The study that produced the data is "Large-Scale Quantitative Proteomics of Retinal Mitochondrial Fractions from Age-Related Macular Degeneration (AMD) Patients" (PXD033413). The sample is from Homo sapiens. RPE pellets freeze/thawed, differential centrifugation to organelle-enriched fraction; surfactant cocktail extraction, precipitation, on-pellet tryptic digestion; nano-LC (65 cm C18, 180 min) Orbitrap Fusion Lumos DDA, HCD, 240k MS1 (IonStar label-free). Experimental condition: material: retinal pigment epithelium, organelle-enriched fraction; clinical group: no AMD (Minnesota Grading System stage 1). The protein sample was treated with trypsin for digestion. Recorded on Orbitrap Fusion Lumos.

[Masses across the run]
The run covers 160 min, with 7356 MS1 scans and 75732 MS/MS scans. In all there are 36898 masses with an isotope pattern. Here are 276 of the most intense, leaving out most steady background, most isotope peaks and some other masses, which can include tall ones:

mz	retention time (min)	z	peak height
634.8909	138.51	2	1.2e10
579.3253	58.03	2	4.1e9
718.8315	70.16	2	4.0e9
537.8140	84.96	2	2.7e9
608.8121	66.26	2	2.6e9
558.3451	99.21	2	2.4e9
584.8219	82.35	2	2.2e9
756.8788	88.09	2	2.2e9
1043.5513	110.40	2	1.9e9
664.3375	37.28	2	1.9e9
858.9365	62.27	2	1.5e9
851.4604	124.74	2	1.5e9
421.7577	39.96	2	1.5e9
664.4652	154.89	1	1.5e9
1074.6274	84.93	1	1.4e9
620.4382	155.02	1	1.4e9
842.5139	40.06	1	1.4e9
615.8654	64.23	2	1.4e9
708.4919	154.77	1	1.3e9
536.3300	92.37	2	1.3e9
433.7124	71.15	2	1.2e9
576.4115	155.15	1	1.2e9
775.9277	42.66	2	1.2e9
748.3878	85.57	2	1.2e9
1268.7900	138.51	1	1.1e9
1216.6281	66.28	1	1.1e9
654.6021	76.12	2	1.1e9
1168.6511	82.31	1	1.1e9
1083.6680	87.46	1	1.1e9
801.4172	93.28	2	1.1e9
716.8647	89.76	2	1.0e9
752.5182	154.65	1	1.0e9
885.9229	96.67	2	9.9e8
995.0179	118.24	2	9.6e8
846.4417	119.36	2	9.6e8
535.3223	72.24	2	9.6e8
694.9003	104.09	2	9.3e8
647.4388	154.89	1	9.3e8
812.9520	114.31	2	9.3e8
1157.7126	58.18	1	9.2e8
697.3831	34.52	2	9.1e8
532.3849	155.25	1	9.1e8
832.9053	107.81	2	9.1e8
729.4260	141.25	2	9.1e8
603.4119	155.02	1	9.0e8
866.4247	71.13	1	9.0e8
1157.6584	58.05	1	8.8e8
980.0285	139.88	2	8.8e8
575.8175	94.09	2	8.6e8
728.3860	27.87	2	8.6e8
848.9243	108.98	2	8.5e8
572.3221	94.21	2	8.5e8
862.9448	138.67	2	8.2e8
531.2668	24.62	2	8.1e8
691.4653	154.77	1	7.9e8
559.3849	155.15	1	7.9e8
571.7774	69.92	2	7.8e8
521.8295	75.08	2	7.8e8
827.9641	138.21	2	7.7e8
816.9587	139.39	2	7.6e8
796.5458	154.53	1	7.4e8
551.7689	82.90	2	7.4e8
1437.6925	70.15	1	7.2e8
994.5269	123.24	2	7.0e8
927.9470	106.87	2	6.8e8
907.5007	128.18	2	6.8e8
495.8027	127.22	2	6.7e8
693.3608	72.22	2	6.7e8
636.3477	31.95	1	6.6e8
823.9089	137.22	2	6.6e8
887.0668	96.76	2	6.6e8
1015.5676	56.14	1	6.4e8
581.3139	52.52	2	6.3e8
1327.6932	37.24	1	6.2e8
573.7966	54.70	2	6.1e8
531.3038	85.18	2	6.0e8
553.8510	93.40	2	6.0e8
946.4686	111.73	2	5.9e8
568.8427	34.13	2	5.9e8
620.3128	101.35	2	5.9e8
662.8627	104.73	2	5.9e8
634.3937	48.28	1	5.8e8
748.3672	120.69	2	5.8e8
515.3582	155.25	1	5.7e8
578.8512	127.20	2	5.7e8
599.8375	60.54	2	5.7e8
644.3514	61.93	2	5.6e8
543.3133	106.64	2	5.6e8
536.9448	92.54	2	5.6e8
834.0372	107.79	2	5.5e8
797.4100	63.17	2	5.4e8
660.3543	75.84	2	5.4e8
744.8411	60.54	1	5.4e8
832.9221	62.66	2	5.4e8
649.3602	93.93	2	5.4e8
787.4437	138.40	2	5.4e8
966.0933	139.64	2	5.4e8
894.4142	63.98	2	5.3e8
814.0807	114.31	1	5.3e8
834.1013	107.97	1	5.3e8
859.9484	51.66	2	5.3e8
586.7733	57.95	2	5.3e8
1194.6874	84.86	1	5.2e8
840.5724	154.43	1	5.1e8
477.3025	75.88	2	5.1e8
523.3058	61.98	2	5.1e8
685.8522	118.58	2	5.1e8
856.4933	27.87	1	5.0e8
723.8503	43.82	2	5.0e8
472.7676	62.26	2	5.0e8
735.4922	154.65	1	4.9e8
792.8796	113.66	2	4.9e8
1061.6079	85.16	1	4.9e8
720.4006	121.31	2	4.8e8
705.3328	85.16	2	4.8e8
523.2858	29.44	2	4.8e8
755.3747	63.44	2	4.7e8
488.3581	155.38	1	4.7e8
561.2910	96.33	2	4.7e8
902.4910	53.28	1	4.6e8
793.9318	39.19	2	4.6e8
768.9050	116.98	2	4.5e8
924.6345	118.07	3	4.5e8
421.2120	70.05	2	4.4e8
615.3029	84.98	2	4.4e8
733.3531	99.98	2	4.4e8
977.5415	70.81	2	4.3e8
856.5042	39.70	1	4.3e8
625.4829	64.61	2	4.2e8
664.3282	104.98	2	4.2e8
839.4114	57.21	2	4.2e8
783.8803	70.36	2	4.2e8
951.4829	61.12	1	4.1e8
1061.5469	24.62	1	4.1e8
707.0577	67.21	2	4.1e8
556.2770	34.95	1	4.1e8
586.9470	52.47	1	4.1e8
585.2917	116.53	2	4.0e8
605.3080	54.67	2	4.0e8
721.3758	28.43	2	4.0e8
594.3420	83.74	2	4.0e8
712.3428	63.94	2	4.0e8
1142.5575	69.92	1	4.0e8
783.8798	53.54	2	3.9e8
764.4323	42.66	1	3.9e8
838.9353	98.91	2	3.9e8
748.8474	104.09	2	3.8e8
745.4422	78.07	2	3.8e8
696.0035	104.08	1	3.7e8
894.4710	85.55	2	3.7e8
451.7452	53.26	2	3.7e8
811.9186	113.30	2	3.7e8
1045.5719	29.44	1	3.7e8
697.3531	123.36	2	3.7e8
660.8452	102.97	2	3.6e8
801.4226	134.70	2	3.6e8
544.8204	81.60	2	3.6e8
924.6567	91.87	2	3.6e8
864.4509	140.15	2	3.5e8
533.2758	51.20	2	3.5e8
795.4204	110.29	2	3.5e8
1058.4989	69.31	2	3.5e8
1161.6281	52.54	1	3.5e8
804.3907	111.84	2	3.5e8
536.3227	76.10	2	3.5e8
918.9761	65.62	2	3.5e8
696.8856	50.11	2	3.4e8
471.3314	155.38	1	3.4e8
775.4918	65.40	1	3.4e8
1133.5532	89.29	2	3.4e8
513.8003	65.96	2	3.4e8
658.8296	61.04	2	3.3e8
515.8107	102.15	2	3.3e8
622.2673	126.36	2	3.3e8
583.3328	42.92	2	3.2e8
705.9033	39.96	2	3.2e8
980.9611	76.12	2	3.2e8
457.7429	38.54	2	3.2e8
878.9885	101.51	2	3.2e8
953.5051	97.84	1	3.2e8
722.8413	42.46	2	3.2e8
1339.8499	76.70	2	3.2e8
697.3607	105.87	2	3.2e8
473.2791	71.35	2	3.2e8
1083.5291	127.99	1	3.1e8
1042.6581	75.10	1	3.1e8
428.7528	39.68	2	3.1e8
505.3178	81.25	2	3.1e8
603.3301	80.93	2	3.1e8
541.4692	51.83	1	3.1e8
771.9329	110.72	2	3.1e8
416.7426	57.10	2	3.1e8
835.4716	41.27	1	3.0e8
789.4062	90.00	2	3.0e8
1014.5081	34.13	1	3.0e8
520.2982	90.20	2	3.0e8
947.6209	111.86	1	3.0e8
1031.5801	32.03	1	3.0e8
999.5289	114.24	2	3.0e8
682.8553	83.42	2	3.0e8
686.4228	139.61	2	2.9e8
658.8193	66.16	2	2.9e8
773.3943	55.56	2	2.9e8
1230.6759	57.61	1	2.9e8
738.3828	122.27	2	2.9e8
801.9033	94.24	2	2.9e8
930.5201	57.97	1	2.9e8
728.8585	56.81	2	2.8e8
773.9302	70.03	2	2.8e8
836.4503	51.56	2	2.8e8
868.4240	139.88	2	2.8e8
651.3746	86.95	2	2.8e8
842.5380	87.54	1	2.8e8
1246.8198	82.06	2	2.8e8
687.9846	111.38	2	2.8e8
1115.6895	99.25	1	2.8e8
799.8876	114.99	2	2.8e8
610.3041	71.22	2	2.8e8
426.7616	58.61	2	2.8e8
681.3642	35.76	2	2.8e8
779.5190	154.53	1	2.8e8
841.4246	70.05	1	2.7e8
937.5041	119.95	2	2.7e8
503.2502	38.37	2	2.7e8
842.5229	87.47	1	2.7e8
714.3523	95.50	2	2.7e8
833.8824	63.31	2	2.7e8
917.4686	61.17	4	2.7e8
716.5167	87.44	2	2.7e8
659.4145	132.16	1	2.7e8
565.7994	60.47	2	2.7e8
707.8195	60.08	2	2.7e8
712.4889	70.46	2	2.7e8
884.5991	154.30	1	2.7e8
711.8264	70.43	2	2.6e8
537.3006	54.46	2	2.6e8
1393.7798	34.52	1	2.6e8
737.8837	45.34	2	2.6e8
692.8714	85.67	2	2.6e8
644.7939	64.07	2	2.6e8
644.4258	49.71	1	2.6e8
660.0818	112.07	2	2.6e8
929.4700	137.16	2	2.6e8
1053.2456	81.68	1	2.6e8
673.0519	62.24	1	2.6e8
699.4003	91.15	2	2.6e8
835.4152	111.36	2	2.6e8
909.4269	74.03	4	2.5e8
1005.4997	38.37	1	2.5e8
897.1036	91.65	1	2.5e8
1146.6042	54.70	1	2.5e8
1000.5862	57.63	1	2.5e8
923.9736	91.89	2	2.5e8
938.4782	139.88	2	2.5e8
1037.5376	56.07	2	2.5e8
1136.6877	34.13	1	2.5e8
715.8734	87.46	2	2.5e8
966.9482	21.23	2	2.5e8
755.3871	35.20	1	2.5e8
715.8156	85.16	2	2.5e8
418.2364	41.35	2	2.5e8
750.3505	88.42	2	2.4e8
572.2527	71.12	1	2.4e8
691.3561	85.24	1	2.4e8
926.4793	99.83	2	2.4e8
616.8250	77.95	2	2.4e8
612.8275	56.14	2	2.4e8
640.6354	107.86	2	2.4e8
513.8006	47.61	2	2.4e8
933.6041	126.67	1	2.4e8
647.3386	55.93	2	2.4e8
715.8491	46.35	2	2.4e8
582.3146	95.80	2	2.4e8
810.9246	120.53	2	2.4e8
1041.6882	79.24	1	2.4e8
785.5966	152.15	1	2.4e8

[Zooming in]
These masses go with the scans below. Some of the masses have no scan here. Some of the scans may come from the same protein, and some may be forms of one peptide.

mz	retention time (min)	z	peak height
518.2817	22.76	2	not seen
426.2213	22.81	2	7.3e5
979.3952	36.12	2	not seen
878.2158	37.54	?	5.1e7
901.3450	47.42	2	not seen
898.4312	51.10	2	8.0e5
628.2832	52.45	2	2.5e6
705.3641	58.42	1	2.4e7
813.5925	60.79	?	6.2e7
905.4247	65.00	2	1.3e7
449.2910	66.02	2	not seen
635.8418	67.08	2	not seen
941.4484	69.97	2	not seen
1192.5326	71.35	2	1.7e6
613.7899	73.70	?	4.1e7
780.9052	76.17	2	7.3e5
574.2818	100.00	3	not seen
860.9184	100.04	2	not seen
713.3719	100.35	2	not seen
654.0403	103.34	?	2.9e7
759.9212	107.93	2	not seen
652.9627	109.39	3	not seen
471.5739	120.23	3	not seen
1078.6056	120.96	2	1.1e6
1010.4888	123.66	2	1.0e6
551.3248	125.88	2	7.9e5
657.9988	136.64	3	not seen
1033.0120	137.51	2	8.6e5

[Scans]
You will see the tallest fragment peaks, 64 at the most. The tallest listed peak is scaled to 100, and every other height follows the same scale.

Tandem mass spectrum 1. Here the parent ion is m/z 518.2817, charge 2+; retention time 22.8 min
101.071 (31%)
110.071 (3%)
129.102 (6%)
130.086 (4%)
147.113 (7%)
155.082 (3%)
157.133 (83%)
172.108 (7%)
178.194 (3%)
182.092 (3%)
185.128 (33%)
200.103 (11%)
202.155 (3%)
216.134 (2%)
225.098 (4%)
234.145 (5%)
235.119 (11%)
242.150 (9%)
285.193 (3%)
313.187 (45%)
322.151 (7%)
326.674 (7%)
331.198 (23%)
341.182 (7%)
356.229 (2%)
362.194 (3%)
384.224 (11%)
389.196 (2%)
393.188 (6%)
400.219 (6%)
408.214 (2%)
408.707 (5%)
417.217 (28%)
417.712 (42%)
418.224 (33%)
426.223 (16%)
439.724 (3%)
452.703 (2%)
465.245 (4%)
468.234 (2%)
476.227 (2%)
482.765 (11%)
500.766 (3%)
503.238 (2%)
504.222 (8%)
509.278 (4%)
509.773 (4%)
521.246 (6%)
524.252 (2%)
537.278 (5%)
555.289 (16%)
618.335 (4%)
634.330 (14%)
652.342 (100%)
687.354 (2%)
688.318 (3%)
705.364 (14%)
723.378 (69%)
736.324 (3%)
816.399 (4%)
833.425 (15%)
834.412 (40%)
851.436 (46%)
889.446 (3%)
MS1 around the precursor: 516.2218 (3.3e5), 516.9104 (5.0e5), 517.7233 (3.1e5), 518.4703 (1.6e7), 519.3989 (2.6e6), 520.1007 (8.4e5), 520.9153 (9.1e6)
Sequence: ALQAPHSPSK
How sure: 99%
From: Pre-B-cell leukemia transcription factor-interacting protein 1 (PBXIP1, Q96AQ6)
Peak annotations: imm. Q 101.071, imm. H 110.071, y1-H2O 129.102, y1-NH3 130.086, y1 147.113, a2 157.133, internal QA-CO 172.108, b2 185.128, internal QA 200.103, y2-H2O 216.134, internal HS 225.098, y2 234.145, internal PH 235.119, internal LQ 242.150, a3 285.193, b3 313.187, internal PHS 322.151, y6^2 326.674, y3 331.198, a4 356.229, y7^2 362.194, b4 384.224, internal APHS 393.188, y4-H2O 400.219, y8-H2O^2 417.217, y8-NH3^2 417.712, y8^2 426.223, y9^2 482.765, p-H2O^2 509.278, p-NH3^2 509.773, y5-H2O 537.278, y5 555.289, b6 618.335, y6-H2O 634.330, y6 652.342, b7-H2O 687.354, b7 705.364, y7 723.378, y8-H2O 833.425, y8-NH3 834.412, y8 851.436, b9 889.446

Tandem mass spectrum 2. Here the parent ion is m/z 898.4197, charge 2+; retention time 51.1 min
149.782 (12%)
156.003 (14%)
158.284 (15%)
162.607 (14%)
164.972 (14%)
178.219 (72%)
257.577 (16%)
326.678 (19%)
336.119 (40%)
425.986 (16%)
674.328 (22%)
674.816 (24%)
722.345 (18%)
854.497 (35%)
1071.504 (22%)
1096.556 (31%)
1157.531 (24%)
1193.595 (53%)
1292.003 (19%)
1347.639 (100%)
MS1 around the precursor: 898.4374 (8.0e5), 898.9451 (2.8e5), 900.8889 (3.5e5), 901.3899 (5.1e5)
Sequence: GDYLPETTRPQEMMK
How sure: 60%
From: Ectopic P granules protein 5 homolog (EPG5, Q9HCE0), if the peptide is right
Peak annotations: b3 336.119, y11^2 674.328, y12-NH3^2 722.345, y11 1347.639

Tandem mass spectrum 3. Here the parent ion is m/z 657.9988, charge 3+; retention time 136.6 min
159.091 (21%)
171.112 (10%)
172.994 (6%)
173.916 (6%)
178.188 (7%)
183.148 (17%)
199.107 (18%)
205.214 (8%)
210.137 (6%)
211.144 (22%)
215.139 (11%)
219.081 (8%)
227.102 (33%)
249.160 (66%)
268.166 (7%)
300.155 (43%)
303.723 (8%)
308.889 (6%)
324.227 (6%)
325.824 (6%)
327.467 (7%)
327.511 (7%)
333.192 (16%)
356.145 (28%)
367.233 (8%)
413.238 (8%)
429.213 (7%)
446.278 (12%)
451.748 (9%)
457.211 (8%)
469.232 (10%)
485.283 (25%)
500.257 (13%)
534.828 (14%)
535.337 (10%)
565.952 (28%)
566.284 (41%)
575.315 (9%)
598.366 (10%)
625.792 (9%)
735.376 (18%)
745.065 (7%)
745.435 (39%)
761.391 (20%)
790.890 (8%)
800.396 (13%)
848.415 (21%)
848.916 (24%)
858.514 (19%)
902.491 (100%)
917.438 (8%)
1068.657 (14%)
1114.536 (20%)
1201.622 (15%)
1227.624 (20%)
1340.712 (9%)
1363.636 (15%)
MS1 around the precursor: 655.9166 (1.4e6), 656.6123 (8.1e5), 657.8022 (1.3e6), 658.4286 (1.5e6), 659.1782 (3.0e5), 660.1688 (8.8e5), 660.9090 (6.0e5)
Sequence: LYPEEILDTHWELWK
How sure: 99%
From: Cathepsin K (CTSK, P43235)
Peak annotations: imm. W 159.091, a2 249.160, y2 333.192, internal PEE 356.145, internal WEL 429.213, y3 446.278, internal PEEI 469.232, y7^2 500.257, y13^3 565.952, y13^3 13C 566.284, y4 575.315, y11^2 735.376, y5 761.391, y12-H2O^2 790.890, y13^2 848.415, y13^2 13C 848.916, y8 1114.536, y9 1227.624, y10 1340.712

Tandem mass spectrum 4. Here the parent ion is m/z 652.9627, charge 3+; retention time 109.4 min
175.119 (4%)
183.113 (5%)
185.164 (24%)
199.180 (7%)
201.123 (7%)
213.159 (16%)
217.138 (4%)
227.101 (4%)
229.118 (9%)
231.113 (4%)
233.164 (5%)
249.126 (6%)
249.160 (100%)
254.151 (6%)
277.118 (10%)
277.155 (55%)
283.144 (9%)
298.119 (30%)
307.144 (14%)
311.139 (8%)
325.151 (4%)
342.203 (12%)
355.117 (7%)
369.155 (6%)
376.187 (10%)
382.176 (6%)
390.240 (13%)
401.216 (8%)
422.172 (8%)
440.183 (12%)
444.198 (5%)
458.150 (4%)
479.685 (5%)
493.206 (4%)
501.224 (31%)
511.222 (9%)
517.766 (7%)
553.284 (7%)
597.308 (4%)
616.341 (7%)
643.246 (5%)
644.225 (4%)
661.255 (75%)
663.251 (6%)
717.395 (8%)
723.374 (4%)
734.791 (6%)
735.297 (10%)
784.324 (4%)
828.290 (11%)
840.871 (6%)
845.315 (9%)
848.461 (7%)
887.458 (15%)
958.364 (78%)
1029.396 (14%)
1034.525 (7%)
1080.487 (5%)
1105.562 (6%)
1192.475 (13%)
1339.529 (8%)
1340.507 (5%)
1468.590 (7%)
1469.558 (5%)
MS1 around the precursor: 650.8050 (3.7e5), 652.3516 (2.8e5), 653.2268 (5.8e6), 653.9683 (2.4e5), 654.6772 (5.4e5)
Sequence: none found

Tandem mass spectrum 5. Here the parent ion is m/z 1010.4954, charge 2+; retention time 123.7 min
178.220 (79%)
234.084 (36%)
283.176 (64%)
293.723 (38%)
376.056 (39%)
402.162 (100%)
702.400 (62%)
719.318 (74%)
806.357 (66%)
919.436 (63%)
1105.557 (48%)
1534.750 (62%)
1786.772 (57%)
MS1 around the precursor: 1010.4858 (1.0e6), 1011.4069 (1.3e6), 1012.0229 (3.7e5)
Sequence: LLMQSSAEQLLSPEC[Carbamidomethyl]WK
How sure: 90%
From: Ectopic P granules protein 5 homolog (EPG5, Q9HCE0)
Peak annotations: y5 719.318, y6 806.357, y7 919.436, y13 1534.750

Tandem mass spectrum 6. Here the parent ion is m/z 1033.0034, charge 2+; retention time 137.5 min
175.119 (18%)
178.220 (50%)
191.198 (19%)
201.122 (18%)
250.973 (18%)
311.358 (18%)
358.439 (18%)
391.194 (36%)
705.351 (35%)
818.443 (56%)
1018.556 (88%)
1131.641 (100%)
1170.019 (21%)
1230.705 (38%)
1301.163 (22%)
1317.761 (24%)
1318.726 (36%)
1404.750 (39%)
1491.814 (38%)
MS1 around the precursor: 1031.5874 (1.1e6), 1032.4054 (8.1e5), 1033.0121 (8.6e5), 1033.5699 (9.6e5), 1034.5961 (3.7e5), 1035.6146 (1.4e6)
Sequence: DSENQSSSVLSLLQSVSER
How sure: 99%
From: Very large A-kinase anchor protein (CRYBG3, Q68DQ2)
Peak annotations: y1 175.119, internal LS 201.122, y3 391.194, y6 705.351, y7 818.443, y9 1018.556, y10 1131.641, y11 1230.705, y12 1317.761, y13 1404.750, y14 1491.814

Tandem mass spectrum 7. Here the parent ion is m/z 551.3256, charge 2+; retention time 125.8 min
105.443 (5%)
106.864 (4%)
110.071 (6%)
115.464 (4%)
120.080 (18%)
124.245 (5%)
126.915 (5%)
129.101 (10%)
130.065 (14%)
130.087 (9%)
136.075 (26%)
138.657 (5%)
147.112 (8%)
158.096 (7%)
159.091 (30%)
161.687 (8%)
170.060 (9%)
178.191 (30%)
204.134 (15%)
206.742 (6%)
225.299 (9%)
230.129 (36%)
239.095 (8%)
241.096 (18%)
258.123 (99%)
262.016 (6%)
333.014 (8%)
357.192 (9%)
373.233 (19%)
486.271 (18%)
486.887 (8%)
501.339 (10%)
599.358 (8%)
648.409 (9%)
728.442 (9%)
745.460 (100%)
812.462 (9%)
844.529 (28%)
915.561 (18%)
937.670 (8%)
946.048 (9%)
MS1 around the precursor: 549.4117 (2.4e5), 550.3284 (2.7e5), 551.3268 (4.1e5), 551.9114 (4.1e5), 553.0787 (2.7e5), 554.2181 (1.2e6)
Sequence: WAVPFIQIK
How sure: 99%
From: Ectopic P granules protein 5 homolog (EPG5, Q9HCE0)
Peak annotations: imm. F 120.080, y1-H2O 129.101, y1-NH3 130.087, y1 147.112, imm. W 159.091, a2 230.129, b2 258.123, b3 357.192, y6^2 373.233, internal PFIQ 486.271, y4 501.339, internal PFIQI 599.358, y5 648.409, y6 745.460, y7 844.529, y8 915.561

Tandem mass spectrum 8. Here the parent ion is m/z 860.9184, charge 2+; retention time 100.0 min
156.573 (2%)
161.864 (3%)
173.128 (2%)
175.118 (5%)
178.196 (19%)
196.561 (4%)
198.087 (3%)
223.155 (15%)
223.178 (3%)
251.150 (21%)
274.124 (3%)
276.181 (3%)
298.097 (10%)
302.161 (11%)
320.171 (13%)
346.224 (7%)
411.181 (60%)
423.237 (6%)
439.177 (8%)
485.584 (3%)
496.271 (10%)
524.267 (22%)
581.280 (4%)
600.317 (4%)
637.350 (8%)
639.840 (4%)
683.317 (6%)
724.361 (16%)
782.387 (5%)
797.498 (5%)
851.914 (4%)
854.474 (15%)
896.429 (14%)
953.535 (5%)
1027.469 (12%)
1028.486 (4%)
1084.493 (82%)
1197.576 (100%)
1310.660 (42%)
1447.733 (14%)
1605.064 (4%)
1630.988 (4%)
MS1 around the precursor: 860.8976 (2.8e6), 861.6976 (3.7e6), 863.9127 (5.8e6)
Sequence: LC[Carbamidomethyl]HLLGMNVMEFTR
How sure: 99%
From: Myosin-10 (MYH10, P35580)
Peak annotations: y1 175.118, internal HL-CO 223.155, internal HL 251.150, b2 274.124, internal C[Carbamidomethyl]H 298.097, b3 411.181, y3 423.237, a4 496.271, b4 524.267, b5 637.350, y5 683.317, y12^2 724.361, y6 782.387, p-H2O^2 851.914, y7 896.429, y8 1027.469, y9 1084.493, y10 1197.576, y11 1310.660, y12 1447.733

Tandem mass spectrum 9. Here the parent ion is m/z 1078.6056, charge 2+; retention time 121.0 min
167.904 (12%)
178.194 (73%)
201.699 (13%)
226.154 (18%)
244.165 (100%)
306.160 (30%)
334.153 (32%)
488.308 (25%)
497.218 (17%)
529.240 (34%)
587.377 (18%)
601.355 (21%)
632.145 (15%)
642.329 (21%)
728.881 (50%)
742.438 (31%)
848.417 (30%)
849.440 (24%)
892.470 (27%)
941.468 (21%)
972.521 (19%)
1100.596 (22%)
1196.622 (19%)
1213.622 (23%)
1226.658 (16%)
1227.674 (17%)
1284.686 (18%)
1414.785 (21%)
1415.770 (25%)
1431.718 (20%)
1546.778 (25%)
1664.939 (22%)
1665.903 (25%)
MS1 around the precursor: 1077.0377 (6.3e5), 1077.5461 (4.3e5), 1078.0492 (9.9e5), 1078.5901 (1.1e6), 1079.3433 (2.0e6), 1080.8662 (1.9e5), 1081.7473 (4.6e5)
Sequence: LLQHHITEQLQDIVDILK
How sure: 90%
From: Protein phosphatase 1H (PPM1H, Q9ULR3)
Peak annotations: y4 488.308, y5 587.377, b12^2 728.881, b6 742.438, b15^2 892.470, b8 972.521, b9 1100.596, b10-NH3 1196.622, y12 1414.785, y14 1664.939

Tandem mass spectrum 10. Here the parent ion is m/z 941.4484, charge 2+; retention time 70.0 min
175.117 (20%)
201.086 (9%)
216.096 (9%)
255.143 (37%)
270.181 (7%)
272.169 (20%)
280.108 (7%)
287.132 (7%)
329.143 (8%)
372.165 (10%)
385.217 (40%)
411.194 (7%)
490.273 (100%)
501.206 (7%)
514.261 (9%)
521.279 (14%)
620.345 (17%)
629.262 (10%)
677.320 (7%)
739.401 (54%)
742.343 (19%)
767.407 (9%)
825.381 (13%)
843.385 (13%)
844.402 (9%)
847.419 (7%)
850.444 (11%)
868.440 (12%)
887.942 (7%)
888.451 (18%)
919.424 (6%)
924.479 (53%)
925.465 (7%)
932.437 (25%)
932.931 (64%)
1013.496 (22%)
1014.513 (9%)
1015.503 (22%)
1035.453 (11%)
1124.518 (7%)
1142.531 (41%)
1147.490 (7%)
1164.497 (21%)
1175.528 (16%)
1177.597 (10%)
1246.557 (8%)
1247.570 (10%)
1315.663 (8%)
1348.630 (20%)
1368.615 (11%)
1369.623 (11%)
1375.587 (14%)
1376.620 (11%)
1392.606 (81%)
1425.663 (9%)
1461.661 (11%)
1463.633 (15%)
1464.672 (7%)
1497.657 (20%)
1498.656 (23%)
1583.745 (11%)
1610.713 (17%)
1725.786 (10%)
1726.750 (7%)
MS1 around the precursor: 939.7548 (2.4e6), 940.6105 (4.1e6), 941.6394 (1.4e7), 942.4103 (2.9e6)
Sequence: RLDEYTQEEIDAFPR
How sure: 99%
From: Large ribosomal subunit protein uL13m (MRPL13, Q9BYD1)
Peak annotations: y1 175.117, y2-NH3 255.143, y2 272.169, b3 385.217, y4 490.273, b4 514.261, b5 677.320, y7 847.419, p-H2O^2 932.437, p-NH3^2 932.931, b8 1035.453, b9-NH3 1147.490, b9 1164.497, y11 1368.615, y11 13C 1369.623, b11-NH3 1375.587, b11 1392.606, b12 1463.633, y12 1497.657, y12 13C 1498.656, b13 1610.713, y14 1725.786

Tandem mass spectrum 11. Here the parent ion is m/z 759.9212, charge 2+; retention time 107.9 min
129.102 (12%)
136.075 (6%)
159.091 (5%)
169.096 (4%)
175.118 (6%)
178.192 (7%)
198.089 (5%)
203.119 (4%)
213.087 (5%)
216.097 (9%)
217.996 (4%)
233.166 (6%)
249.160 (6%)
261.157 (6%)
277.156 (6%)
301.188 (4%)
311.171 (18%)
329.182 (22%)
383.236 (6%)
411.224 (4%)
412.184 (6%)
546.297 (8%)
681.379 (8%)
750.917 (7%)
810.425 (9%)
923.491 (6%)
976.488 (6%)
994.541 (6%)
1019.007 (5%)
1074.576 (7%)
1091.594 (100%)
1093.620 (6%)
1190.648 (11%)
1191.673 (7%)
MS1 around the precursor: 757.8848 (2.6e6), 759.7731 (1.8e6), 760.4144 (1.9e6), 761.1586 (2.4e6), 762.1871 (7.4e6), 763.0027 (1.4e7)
Sequence: QSIVPALEIANAHR
How sure: 99%
From: 60 kDa heat shock protein, mitochondrial (HSPD1, P10809)
Peak annotations: internal PA 169.096, y1 175.118, b2-H2O 198.089, b2 216.097, a3 301.188, b3-H2O 311.171, b3 329.182, b4-NH3 411.224, y10^2 546.297, y6 681.379, p-H2O^2 750.917, y7 810.425, y8 923.491, y9 994.541, y10-NH3 1074.576, y10 1091.594, y11 1190.648

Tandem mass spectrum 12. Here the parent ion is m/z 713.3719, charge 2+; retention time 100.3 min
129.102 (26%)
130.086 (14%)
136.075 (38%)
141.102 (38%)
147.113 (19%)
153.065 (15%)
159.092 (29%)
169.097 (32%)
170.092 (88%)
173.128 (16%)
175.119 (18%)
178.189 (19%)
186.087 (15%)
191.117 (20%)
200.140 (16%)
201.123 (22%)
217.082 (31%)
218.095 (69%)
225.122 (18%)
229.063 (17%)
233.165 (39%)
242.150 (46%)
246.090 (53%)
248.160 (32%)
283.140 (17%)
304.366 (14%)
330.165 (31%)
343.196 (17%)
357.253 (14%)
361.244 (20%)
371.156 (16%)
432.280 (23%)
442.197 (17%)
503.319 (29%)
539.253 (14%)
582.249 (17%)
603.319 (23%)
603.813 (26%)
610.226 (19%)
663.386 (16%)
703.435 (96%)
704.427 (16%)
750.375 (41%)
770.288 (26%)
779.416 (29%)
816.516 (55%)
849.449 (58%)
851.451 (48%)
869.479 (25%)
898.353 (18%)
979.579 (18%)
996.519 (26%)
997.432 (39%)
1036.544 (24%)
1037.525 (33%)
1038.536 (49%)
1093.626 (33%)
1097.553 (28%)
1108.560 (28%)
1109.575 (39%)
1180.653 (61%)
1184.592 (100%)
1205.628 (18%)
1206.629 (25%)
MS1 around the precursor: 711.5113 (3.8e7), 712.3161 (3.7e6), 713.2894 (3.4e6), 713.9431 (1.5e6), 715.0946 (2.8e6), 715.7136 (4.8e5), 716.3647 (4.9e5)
Sequence: NMSNYLSLAAITK
How sure: 99%
From: Ventricular zone-expressed PH domain-containing protein homolog 1 (VEPH1, Q14D04)
Peak annotations: y1-H2O 129.102, y1-NH3 130.086, imm. Y 136.075, y1 147.113, a2 218.095, b2-NH3 229.063, b2 246.090, y2 248.160, internal SLAA 343.196, y3 361.244, y4 432.280, y5 503.319, b5 610.226, y7 703.435, y8 816.516, y9 979.579, y10 1093.626, y11 1180.653

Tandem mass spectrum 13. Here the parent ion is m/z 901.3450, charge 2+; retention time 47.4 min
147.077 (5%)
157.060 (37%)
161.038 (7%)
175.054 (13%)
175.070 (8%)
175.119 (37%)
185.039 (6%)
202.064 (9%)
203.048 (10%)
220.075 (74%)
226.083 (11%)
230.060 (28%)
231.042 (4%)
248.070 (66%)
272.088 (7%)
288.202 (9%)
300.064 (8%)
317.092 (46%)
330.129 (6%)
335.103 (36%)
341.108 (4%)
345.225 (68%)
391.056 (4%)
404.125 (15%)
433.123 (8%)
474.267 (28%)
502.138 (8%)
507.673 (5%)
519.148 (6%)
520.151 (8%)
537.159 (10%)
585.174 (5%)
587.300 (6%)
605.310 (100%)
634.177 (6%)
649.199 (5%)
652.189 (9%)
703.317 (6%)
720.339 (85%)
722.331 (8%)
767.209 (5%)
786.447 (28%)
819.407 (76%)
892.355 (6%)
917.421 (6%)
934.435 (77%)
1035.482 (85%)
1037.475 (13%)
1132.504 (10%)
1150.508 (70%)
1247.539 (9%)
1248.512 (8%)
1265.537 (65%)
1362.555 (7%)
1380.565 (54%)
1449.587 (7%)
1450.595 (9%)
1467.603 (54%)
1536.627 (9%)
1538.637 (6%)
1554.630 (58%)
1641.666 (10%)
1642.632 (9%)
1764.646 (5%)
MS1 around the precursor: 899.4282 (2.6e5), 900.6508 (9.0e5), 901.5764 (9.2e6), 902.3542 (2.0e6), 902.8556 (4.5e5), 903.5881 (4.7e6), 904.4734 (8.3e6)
Sequence: C[Carbamidomethyl]SSSDDDTDVDMEGLR
How sure: 99%
From: Pre-B-cell leukemia transcription factor-interacting protein 1 (PBXIP1, Q96AQ6)
Peak annotations: y1 175.119, a2 220.075, b2-H2O 230.060, b2 248.070, y2 288.202, b3-H2O 317.092, internal DVD 330.129, b3 335.103, y3 345.225, b4-H2O 404.125, internal SDDD 433.123, y4 474.267, b5-H2O 519.148, b5 537.159, y5-H2O 587.300, y5 605.310, b6-H2O 634.177, b6 652.189, y6-NH3 703.317, y6 720.339, b7 767.209, y7 819.407, p-H2O^2 892.355, y8 934.435, y9 1035.482, y10-H2O 1132.504, y10 1150.508, y11-H2O 1247.539, y11-NH3 1248.512, y11 1265.537, y12-H2O 1362.555, y12 1380.565, y13-H2O 1449.587, y13-H2O 13C 1450.595, y13 1467.603, y14-H2O 1536.627, y14 1554.630, y15 1641.666

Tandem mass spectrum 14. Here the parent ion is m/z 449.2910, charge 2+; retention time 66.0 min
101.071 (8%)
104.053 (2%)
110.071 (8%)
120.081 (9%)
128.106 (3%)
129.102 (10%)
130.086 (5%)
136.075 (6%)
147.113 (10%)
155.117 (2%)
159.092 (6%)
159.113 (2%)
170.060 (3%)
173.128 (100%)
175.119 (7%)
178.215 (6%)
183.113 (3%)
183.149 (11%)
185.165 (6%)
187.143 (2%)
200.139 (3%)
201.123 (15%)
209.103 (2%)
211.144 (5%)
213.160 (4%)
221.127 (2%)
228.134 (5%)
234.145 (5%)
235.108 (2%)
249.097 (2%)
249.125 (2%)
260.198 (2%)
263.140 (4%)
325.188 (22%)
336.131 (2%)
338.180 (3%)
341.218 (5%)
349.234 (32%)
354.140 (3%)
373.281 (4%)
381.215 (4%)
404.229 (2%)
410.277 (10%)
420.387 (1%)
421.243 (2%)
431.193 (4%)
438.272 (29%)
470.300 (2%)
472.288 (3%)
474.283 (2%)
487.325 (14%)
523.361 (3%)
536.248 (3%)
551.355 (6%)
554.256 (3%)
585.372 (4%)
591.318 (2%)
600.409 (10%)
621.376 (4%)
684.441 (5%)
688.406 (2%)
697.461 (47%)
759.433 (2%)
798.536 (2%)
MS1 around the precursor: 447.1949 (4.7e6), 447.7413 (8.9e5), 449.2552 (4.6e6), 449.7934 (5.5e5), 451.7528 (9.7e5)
Sequence: TVPINLIK
How sure: 99%
From: Maleylacetoacetate isomerase (GSTZ1, O43708)
Peak annotations: y1-H2O 129.102, y1-NH3 130.086, y1 147.113, a2 173.128, b2-H2O 183.113, internal PI-CO 183.149, internal IN-CO 200.139, b2 201.123, internal PI 211.144, internal IN 228.134, y2 260.198, internal PIN 325.188, internal INL 341.218, y6^2 349.234, y3 373.281, internal PINL 438.272, y4-NH3 470.300, y4 487.325, internal PINLI 551.355, y5 600.409, y6 697.461

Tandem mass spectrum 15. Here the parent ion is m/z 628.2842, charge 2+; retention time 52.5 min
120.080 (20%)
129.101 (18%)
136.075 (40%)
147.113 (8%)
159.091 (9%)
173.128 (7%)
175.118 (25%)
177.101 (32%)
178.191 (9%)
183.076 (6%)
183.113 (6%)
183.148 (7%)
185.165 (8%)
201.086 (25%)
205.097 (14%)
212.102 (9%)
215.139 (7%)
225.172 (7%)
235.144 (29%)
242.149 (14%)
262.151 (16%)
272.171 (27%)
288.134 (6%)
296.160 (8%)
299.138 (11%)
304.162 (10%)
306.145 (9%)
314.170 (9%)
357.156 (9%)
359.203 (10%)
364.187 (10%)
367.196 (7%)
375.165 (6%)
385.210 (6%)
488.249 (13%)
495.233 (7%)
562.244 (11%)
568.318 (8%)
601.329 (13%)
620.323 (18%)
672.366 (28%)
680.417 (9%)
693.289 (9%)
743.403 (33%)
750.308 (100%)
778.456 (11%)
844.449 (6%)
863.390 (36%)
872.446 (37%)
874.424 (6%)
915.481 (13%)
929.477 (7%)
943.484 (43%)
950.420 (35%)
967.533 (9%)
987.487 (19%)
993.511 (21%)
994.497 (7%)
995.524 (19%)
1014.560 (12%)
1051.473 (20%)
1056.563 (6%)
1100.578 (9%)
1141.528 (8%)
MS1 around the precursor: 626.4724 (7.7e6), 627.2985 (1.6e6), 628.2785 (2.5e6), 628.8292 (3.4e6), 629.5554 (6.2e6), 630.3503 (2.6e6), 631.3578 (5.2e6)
Sequence: GFTSLGMEEER
How sure: 99%
From: Conserved oligomeric Golgi complex subunit 3 (COG3, Q96JB2)
Peak annotations: imm. F 120.080, y1 175.118, a2 177.101, b2 205.097, b3-H2O 288.134, y2 304.162, b3 306.145, b4-H2O 375.165, b5-H2O 488.249, y4 562.244, y5 693.289, y6 750.308, y7 863.390, y8 950.420, y9 1051.473

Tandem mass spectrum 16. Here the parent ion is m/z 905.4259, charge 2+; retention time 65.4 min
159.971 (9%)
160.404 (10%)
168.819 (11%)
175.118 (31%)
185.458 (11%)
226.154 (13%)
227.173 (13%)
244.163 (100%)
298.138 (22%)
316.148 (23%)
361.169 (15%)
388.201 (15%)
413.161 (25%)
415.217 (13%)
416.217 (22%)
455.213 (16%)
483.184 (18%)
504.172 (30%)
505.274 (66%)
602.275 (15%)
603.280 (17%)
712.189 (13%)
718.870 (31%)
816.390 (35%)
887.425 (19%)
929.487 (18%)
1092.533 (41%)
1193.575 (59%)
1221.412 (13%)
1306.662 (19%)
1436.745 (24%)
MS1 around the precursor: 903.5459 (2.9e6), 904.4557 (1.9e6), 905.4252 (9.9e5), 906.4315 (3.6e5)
Sequence: LDDC[Carbamidomethyl]ITYISSHPNFK
How sure: 90%
From: Conserved oligomeric Golgi complex subunit 3 (COG3, Q96JB2)
Peak annotations: a3 316.148, b4 504.172, y4 505.274, y7 816.390, y8 929.487, y9 1092.533, y10 1193.575, y11 1306.662

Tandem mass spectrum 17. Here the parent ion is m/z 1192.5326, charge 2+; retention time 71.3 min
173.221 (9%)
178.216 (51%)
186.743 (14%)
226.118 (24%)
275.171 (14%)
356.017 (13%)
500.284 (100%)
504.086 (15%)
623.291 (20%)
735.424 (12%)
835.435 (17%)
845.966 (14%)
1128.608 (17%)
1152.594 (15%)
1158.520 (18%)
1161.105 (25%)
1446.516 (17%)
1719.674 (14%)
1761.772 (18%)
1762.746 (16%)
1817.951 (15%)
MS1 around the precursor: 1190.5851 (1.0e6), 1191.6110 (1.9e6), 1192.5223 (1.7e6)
Sequence: TQAGGAHSFETAMMESTFPQQK
How sure: 60%
From: Ventricular zone-expressed PH domain-containing protein homolog 1 (VEPH1, Q14D04), if the peptide is right
Peak annotations: internal PQ 226.118, y2 275.171, y4 500.284, b7 623.291, y7 835.435, b12 1158.520, y15 1761.772

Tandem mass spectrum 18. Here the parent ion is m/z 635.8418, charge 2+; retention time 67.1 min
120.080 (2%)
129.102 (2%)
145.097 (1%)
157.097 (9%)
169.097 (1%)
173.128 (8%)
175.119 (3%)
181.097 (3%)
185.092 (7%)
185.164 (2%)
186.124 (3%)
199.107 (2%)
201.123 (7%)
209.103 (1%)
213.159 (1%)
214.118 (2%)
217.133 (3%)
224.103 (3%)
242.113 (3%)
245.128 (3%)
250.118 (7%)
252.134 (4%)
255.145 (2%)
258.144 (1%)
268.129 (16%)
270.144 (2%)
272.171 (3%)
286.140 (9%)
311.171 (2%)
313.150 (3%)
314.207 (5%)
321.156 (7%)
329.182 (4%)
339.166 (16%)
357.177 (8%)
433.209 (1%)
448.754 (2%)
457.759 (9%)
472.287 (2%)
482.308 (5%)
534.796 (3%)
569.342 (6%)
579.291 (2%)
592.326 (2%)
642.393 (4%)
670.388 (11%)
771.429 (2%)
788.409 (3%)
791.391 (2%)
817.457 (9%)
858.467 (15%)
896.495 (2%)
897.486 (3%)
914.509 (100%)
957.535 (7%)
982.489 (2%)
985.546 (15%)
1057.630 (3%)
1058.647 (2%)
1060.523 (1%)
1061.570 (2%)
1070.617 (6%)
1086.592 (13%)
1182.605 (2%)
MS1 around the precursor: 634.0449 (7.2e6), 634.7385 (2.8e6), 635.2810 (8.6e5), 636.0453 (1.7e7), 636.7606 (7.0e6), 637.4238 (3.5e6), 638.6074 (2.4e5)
Sequence: SPTAPFTSPLPR
How sure: 99%
From: Peroxisomal membrane protein 11C (PEX11G, Q96HA9)
Peak annotations: imm. F 120.080, a2 157.097, internal AP 169.097, y1 175.119, internal PT-H2O 181.097, b2 185.092, internal PT 199.107, internal PF-CO 217.133, internal PF 245.128, internal PTA-H2O 252.134, y2-NH3 255.145, a3 258.144, b3-H2O 268.129, internal PTA 270.144, y2 272.171, b3 286.140, a4 329.182, b4-H2O 339.166, b4 357.177, internal PFTS 433.209, y8-H2O^2 448.754, y8^2 457.759, y4 482.308, y10-H2O^2 534.796, y5 569.342, y11^2 592.326, y6 670.388, y7 817.457, y8-H2O 896.495, y8-NH3 897.486, y8 914.509, y9 985.546, y10 1086.592
Likely also present: TVLVSEGIVTPR (2+), giving b2 201.123, b3 314.207, y4 472.287, y6 642.393, y8 858.467, y9 957.535, y10 1070.617

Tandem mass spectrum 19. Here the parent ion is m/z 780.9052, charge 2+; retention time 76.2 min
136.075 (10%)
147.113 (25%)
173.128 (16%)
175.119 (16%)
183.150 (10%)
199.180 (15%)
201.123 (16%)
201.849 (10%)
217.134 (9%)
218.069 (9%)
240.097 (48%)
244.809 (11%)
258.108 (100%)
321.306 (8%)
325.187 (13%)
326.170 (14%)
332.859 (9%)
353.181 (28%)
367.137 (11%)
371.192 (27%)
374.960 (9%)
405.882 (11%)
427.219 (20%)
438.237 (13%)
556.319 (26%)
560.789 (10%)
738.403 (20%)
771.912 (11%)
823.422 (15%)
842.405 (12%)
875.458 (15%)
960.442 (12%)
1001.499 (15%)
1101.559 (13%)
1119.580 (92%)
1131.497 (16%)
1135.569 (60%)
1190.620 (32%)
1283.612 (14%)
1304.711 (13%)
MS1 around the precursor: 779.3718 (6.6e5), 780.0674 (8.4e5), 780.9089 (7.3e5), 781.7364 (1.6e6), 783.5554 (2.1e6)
Sequence: EQIAPFHTEFTIK
How sure: 99%
From: Conserved oligomeric Golgi complex subunit 3 (COG3, Q96JB2)
Peak annotations: y1 147.113, b2-H2O 240.097, b2 258.108, b3-H2O 353.181, b3 371.192, y7^2 438.237, y6 738.403, y7 875.458, y9-H2O 1101.559, y9 1119.580, y10 1190.620, b11-H2O 1283.612

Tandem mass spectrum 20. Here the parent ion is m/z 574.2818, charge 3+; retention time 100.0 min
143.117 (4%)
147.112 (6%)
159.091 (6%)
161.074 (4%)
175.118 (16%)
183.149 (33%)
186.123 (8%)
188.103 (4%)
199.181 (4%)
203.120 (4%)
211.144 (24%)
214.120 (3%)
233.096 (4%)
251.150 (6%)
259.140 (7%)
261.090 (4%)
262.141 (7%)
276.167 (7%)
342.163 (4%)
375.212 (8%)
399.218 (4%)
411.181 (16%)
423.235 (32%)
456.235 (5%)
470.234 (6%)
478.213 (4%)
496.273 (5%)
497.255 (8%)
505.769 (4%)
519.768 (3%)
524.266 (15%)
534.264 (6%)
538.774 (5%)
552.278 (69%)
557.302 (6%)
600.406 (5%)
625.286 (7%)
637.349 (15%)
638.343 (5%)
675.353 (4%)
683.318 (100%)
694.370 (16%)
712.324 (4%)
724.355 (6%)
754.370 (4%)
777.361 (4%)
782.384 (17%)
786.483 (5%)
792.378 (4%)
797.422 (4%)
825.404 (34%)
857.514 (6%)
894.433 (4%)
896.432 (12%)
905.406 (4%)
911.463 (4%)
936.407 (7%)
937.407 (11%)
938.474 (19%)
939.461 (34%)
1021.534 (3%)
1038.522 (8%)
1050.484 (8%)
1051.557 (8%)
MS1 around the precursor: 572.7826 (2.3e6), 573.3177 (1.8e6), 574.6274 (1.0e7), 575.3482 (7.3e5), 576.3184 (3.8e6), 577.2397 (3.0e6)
Same neutral mass as scan 8, at another charge and at about the same time. The peaks in common include scan 8's b3, b4, b5, y1, y3, y5, y6 and y7.
Sequence: LC[Carbamidomethyl]HLLGMNVMEFTR
How sure: 99%
From: Myosin-10 (MYH10, P35580)
Peak annotations: y1 175.118, internal NV-CO 186.123, internal NV 214.120, internal ME-CO 233.096, internal HL 251.150, y2-NH3 259.140, internal ME 261.090, y2 276.167, y5^2 342.163, b3 411.181, y3 423.235, b8^2 470.234, a4 496.273, b9^2 519.768, b4 524.266, y4-H2O 534.264, y4 552.278, b5 637.349, y5 683.318, b6 694.370, y6 782.384, a7 797.422, b7 825.404, y7 896.432, a8 911.463, b8 939.461, b9 1038.522

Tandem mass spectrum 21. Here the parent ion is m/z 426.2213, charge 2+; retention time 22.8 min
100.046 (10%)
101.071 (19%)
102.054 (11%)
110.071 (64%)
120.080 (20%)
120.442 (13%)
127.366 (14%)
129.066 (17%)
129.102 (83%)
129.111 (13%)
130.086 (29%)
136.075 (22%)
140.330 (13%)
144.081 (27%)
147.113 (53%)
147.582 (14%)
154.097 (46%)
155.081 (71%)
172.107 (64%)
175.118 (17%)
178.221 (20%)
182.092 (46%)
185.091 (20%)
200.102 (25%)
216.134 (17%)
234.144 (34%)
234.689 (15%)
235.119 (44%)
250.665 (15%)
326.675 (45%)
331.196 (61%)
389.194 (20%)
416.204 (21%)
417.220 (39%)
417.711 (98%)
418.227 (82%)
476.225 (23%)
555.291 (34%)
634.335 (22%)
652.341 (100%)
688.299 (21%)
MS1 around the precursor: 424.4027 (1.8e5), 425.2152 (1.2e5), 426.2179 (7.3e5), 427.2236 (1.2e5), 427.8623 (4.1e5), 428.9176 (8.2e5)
Compared with scan 1, this peptide measures about 184.12 Da lighter. Shared peaks include that scan's y1, y2, y3, y5, y6 and y6^2. Moved by the same mass: that scan's b4 to 200.102 (b2 here).
Sequence: QAPHSPSK
How sure: 99%
From: Pre-B-cell leukemia transcription factor-interacting protein 1 (PBXIP1, Q96AQ6)
Peak annotations: a1 101.071, imm. H 110.071, y1-H2O 129.102, y1-NH3 130.086, y1 147.113, a2 172.107, b2-H2O 182.092, internal SP 185.091, b2 200.102, y2-H2O 216.134, y2 234.144, internal PH 235.119, y6^2 326.675, y3 331.196, b4-H2O 416.204, p-H2O^2 417.220, p-NH3^2 417.711, y4 418.227, y5 555.291, y6-H2O 634.335, y6 652.341, b7-NH3 688.299

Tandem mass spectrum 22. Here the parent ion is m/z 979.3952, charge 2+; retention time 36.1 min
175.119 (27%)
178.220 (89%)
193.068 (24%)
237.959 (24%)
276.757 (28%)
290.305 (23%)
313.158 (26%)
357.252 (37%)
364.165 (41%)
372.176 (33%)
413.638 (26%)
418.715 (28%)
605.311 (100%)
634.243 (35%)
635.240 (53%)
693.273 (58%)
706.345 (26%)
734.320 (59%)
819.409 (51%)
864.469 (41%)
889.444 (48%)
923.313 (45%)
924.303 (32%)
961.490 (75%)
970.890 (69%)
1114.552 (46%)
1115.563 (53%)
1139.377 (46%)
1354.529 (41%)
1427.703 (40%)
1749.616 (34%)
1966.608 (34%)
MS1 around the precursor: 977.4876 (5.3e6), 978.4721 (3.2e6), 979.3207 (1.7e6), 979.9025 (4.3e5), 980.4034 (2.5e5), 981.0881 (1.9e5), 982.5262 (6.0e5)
Relative to scan 13, the neutral mass is about 156.10 Da heavier. Shared peaks include scan 13's y1, y5 and y7. Moved by the same mass: scan 13's b5 to 693.273 (b6 here), b7 to 923.313 (b8 here).
Sequence: RC[Carbamidomethyl]SSSDDDTDVDMEGLR
How sure: 85%
From: Pre-B-cell leukemia transcription factor-interacting protein 1 (PBXIP1, Q96AQ6)
Peak annotations: y1 175.119, y5 605.311, b6 693.273, y7 819.409, b8 923.313, p-NH3^2 970.890, b10 1139.377

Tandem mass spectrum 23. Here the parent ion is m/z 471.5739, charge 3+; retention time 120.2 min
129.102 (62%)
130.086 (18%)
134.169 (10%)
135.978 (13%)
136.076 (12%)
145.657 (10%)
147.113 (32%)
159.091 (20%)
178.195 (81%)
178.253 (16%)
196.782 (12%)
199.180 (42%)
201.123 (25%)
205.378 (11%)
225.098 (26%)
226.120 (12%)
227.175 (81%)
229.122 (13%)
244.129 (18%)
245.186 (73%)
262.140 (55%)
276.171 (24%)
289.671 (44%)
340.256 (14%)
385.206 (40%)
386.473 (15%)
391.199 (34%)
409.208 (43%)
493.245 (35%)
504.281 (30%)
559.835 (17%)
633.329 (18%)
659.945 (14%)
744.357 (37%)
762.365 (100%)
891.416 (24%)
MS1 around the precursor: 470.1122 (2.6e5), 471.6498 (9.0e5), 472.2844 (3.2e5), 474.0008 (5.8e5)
Sequence: FKDIFQ[Ammonia-loss]EIFDK
How sure: 70%
From: Isocitrate dehydrogenase [NADP], mitochondrial (IDH2, P48735), if the peptide is right
Peak annotations: y1-H2O 129.102, y1-NH3 130.086, y1 147.113, y2-H2O 244.129, y2 262.140, b2 276.171, b3 391.199, y3 409.208, b4 504.281, y10^2 633.329, y6 762.365, b7 891.416

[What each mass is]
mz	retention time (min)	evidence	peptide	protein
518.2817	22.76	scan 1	ALQAPHSPSK	PBXIP1
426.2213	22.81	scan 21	QAPHSPSK	PBXIP1
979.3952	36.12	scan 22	RC[Carbamidomethyl]SSSDDDTDVDMEGLR	PBXIP1
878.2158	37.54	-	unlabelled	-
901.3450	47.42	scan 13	C[Carbamidomethyl]SSSDDDTDVDMEGLR	PBXIP1
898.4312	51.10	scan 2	GDYLPETTRPQEMMK (uncertain)	EPG5, if the peptide is right
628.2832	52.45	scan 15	GFTSLGMEEER	COG3
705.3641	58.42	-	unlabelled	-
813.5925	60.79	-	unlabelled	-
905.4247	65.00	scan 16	LDDC[Carbamidomethyl]ITYISSHPNFK	COG3
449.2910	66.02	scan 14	TVPINLIK	GSTZ1
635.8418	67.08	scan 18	SPTAPFTSPLPR	PEX11G
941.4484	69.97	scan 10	RLDEYTQEEIDAFPR	MRPL13
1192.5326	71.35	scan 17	TQAGGAHSFETAMMESTFPQQK (uncertain)	VEPH1, if the peptide is right
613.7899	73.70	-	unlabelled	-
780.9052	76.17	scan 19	EQIAPFHTEFTIK	COG3
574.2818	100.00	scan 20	LC[Carbamidomethyl]HLLGMNVMEFTR	MYH10
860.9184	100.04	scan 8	LC[Carbamidomethyl]HLLGMNVMEFTR	MYH10
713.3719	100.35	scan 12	NMSNYLSLAAITK	VEPH1
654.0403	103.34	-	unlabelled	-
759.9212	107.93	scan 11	QSIVPALEIANAHR	HSPD1
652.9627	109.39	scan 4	unlabelled	-
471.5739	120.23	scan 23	FKDIFQ[Ammonia-loss]EIFDK (uncertain)	IDH2, if the peptide is right
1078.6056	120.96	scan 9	LLQHHITEQLQDIVDILK	PPM1H
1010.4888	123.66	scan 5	LLMQSSAEQLLSPEC[Carbamidomethyl]WK	EPG5
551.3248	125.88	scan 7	WAVPFIQIK	EPG5
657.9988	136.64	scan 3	LYPEEILDTHWELWK	CTSK
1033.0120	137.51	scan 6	DSENQSSSVLSLLQSVSER	CRYBG3

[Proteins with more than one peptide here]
- Scans 1, 13, 21 and 22: 4 peptides of Pre-B-cell leukemia transcription factor-interacting protein 1 (PBXIP1, Q96AQ6). These scans cover residues 37-46 and 144-160 of its 731 residues.
- Scans 5 and 7: 2 peptides of Ectopic P granules protein 5 homolog (EPG5, Q9HCE0). These scans cover residues 493-501 and 1836-1852 of its 2579 residues. Scan 2 may belong here too.
- Scans 15, 16 and 19: 3 peptides of Conserved oligomeric Golgi complex subunit 3 (COG3, Q96JB2). These scans cover residues 91-101, 229-243 and 621-633 of its 828 residues.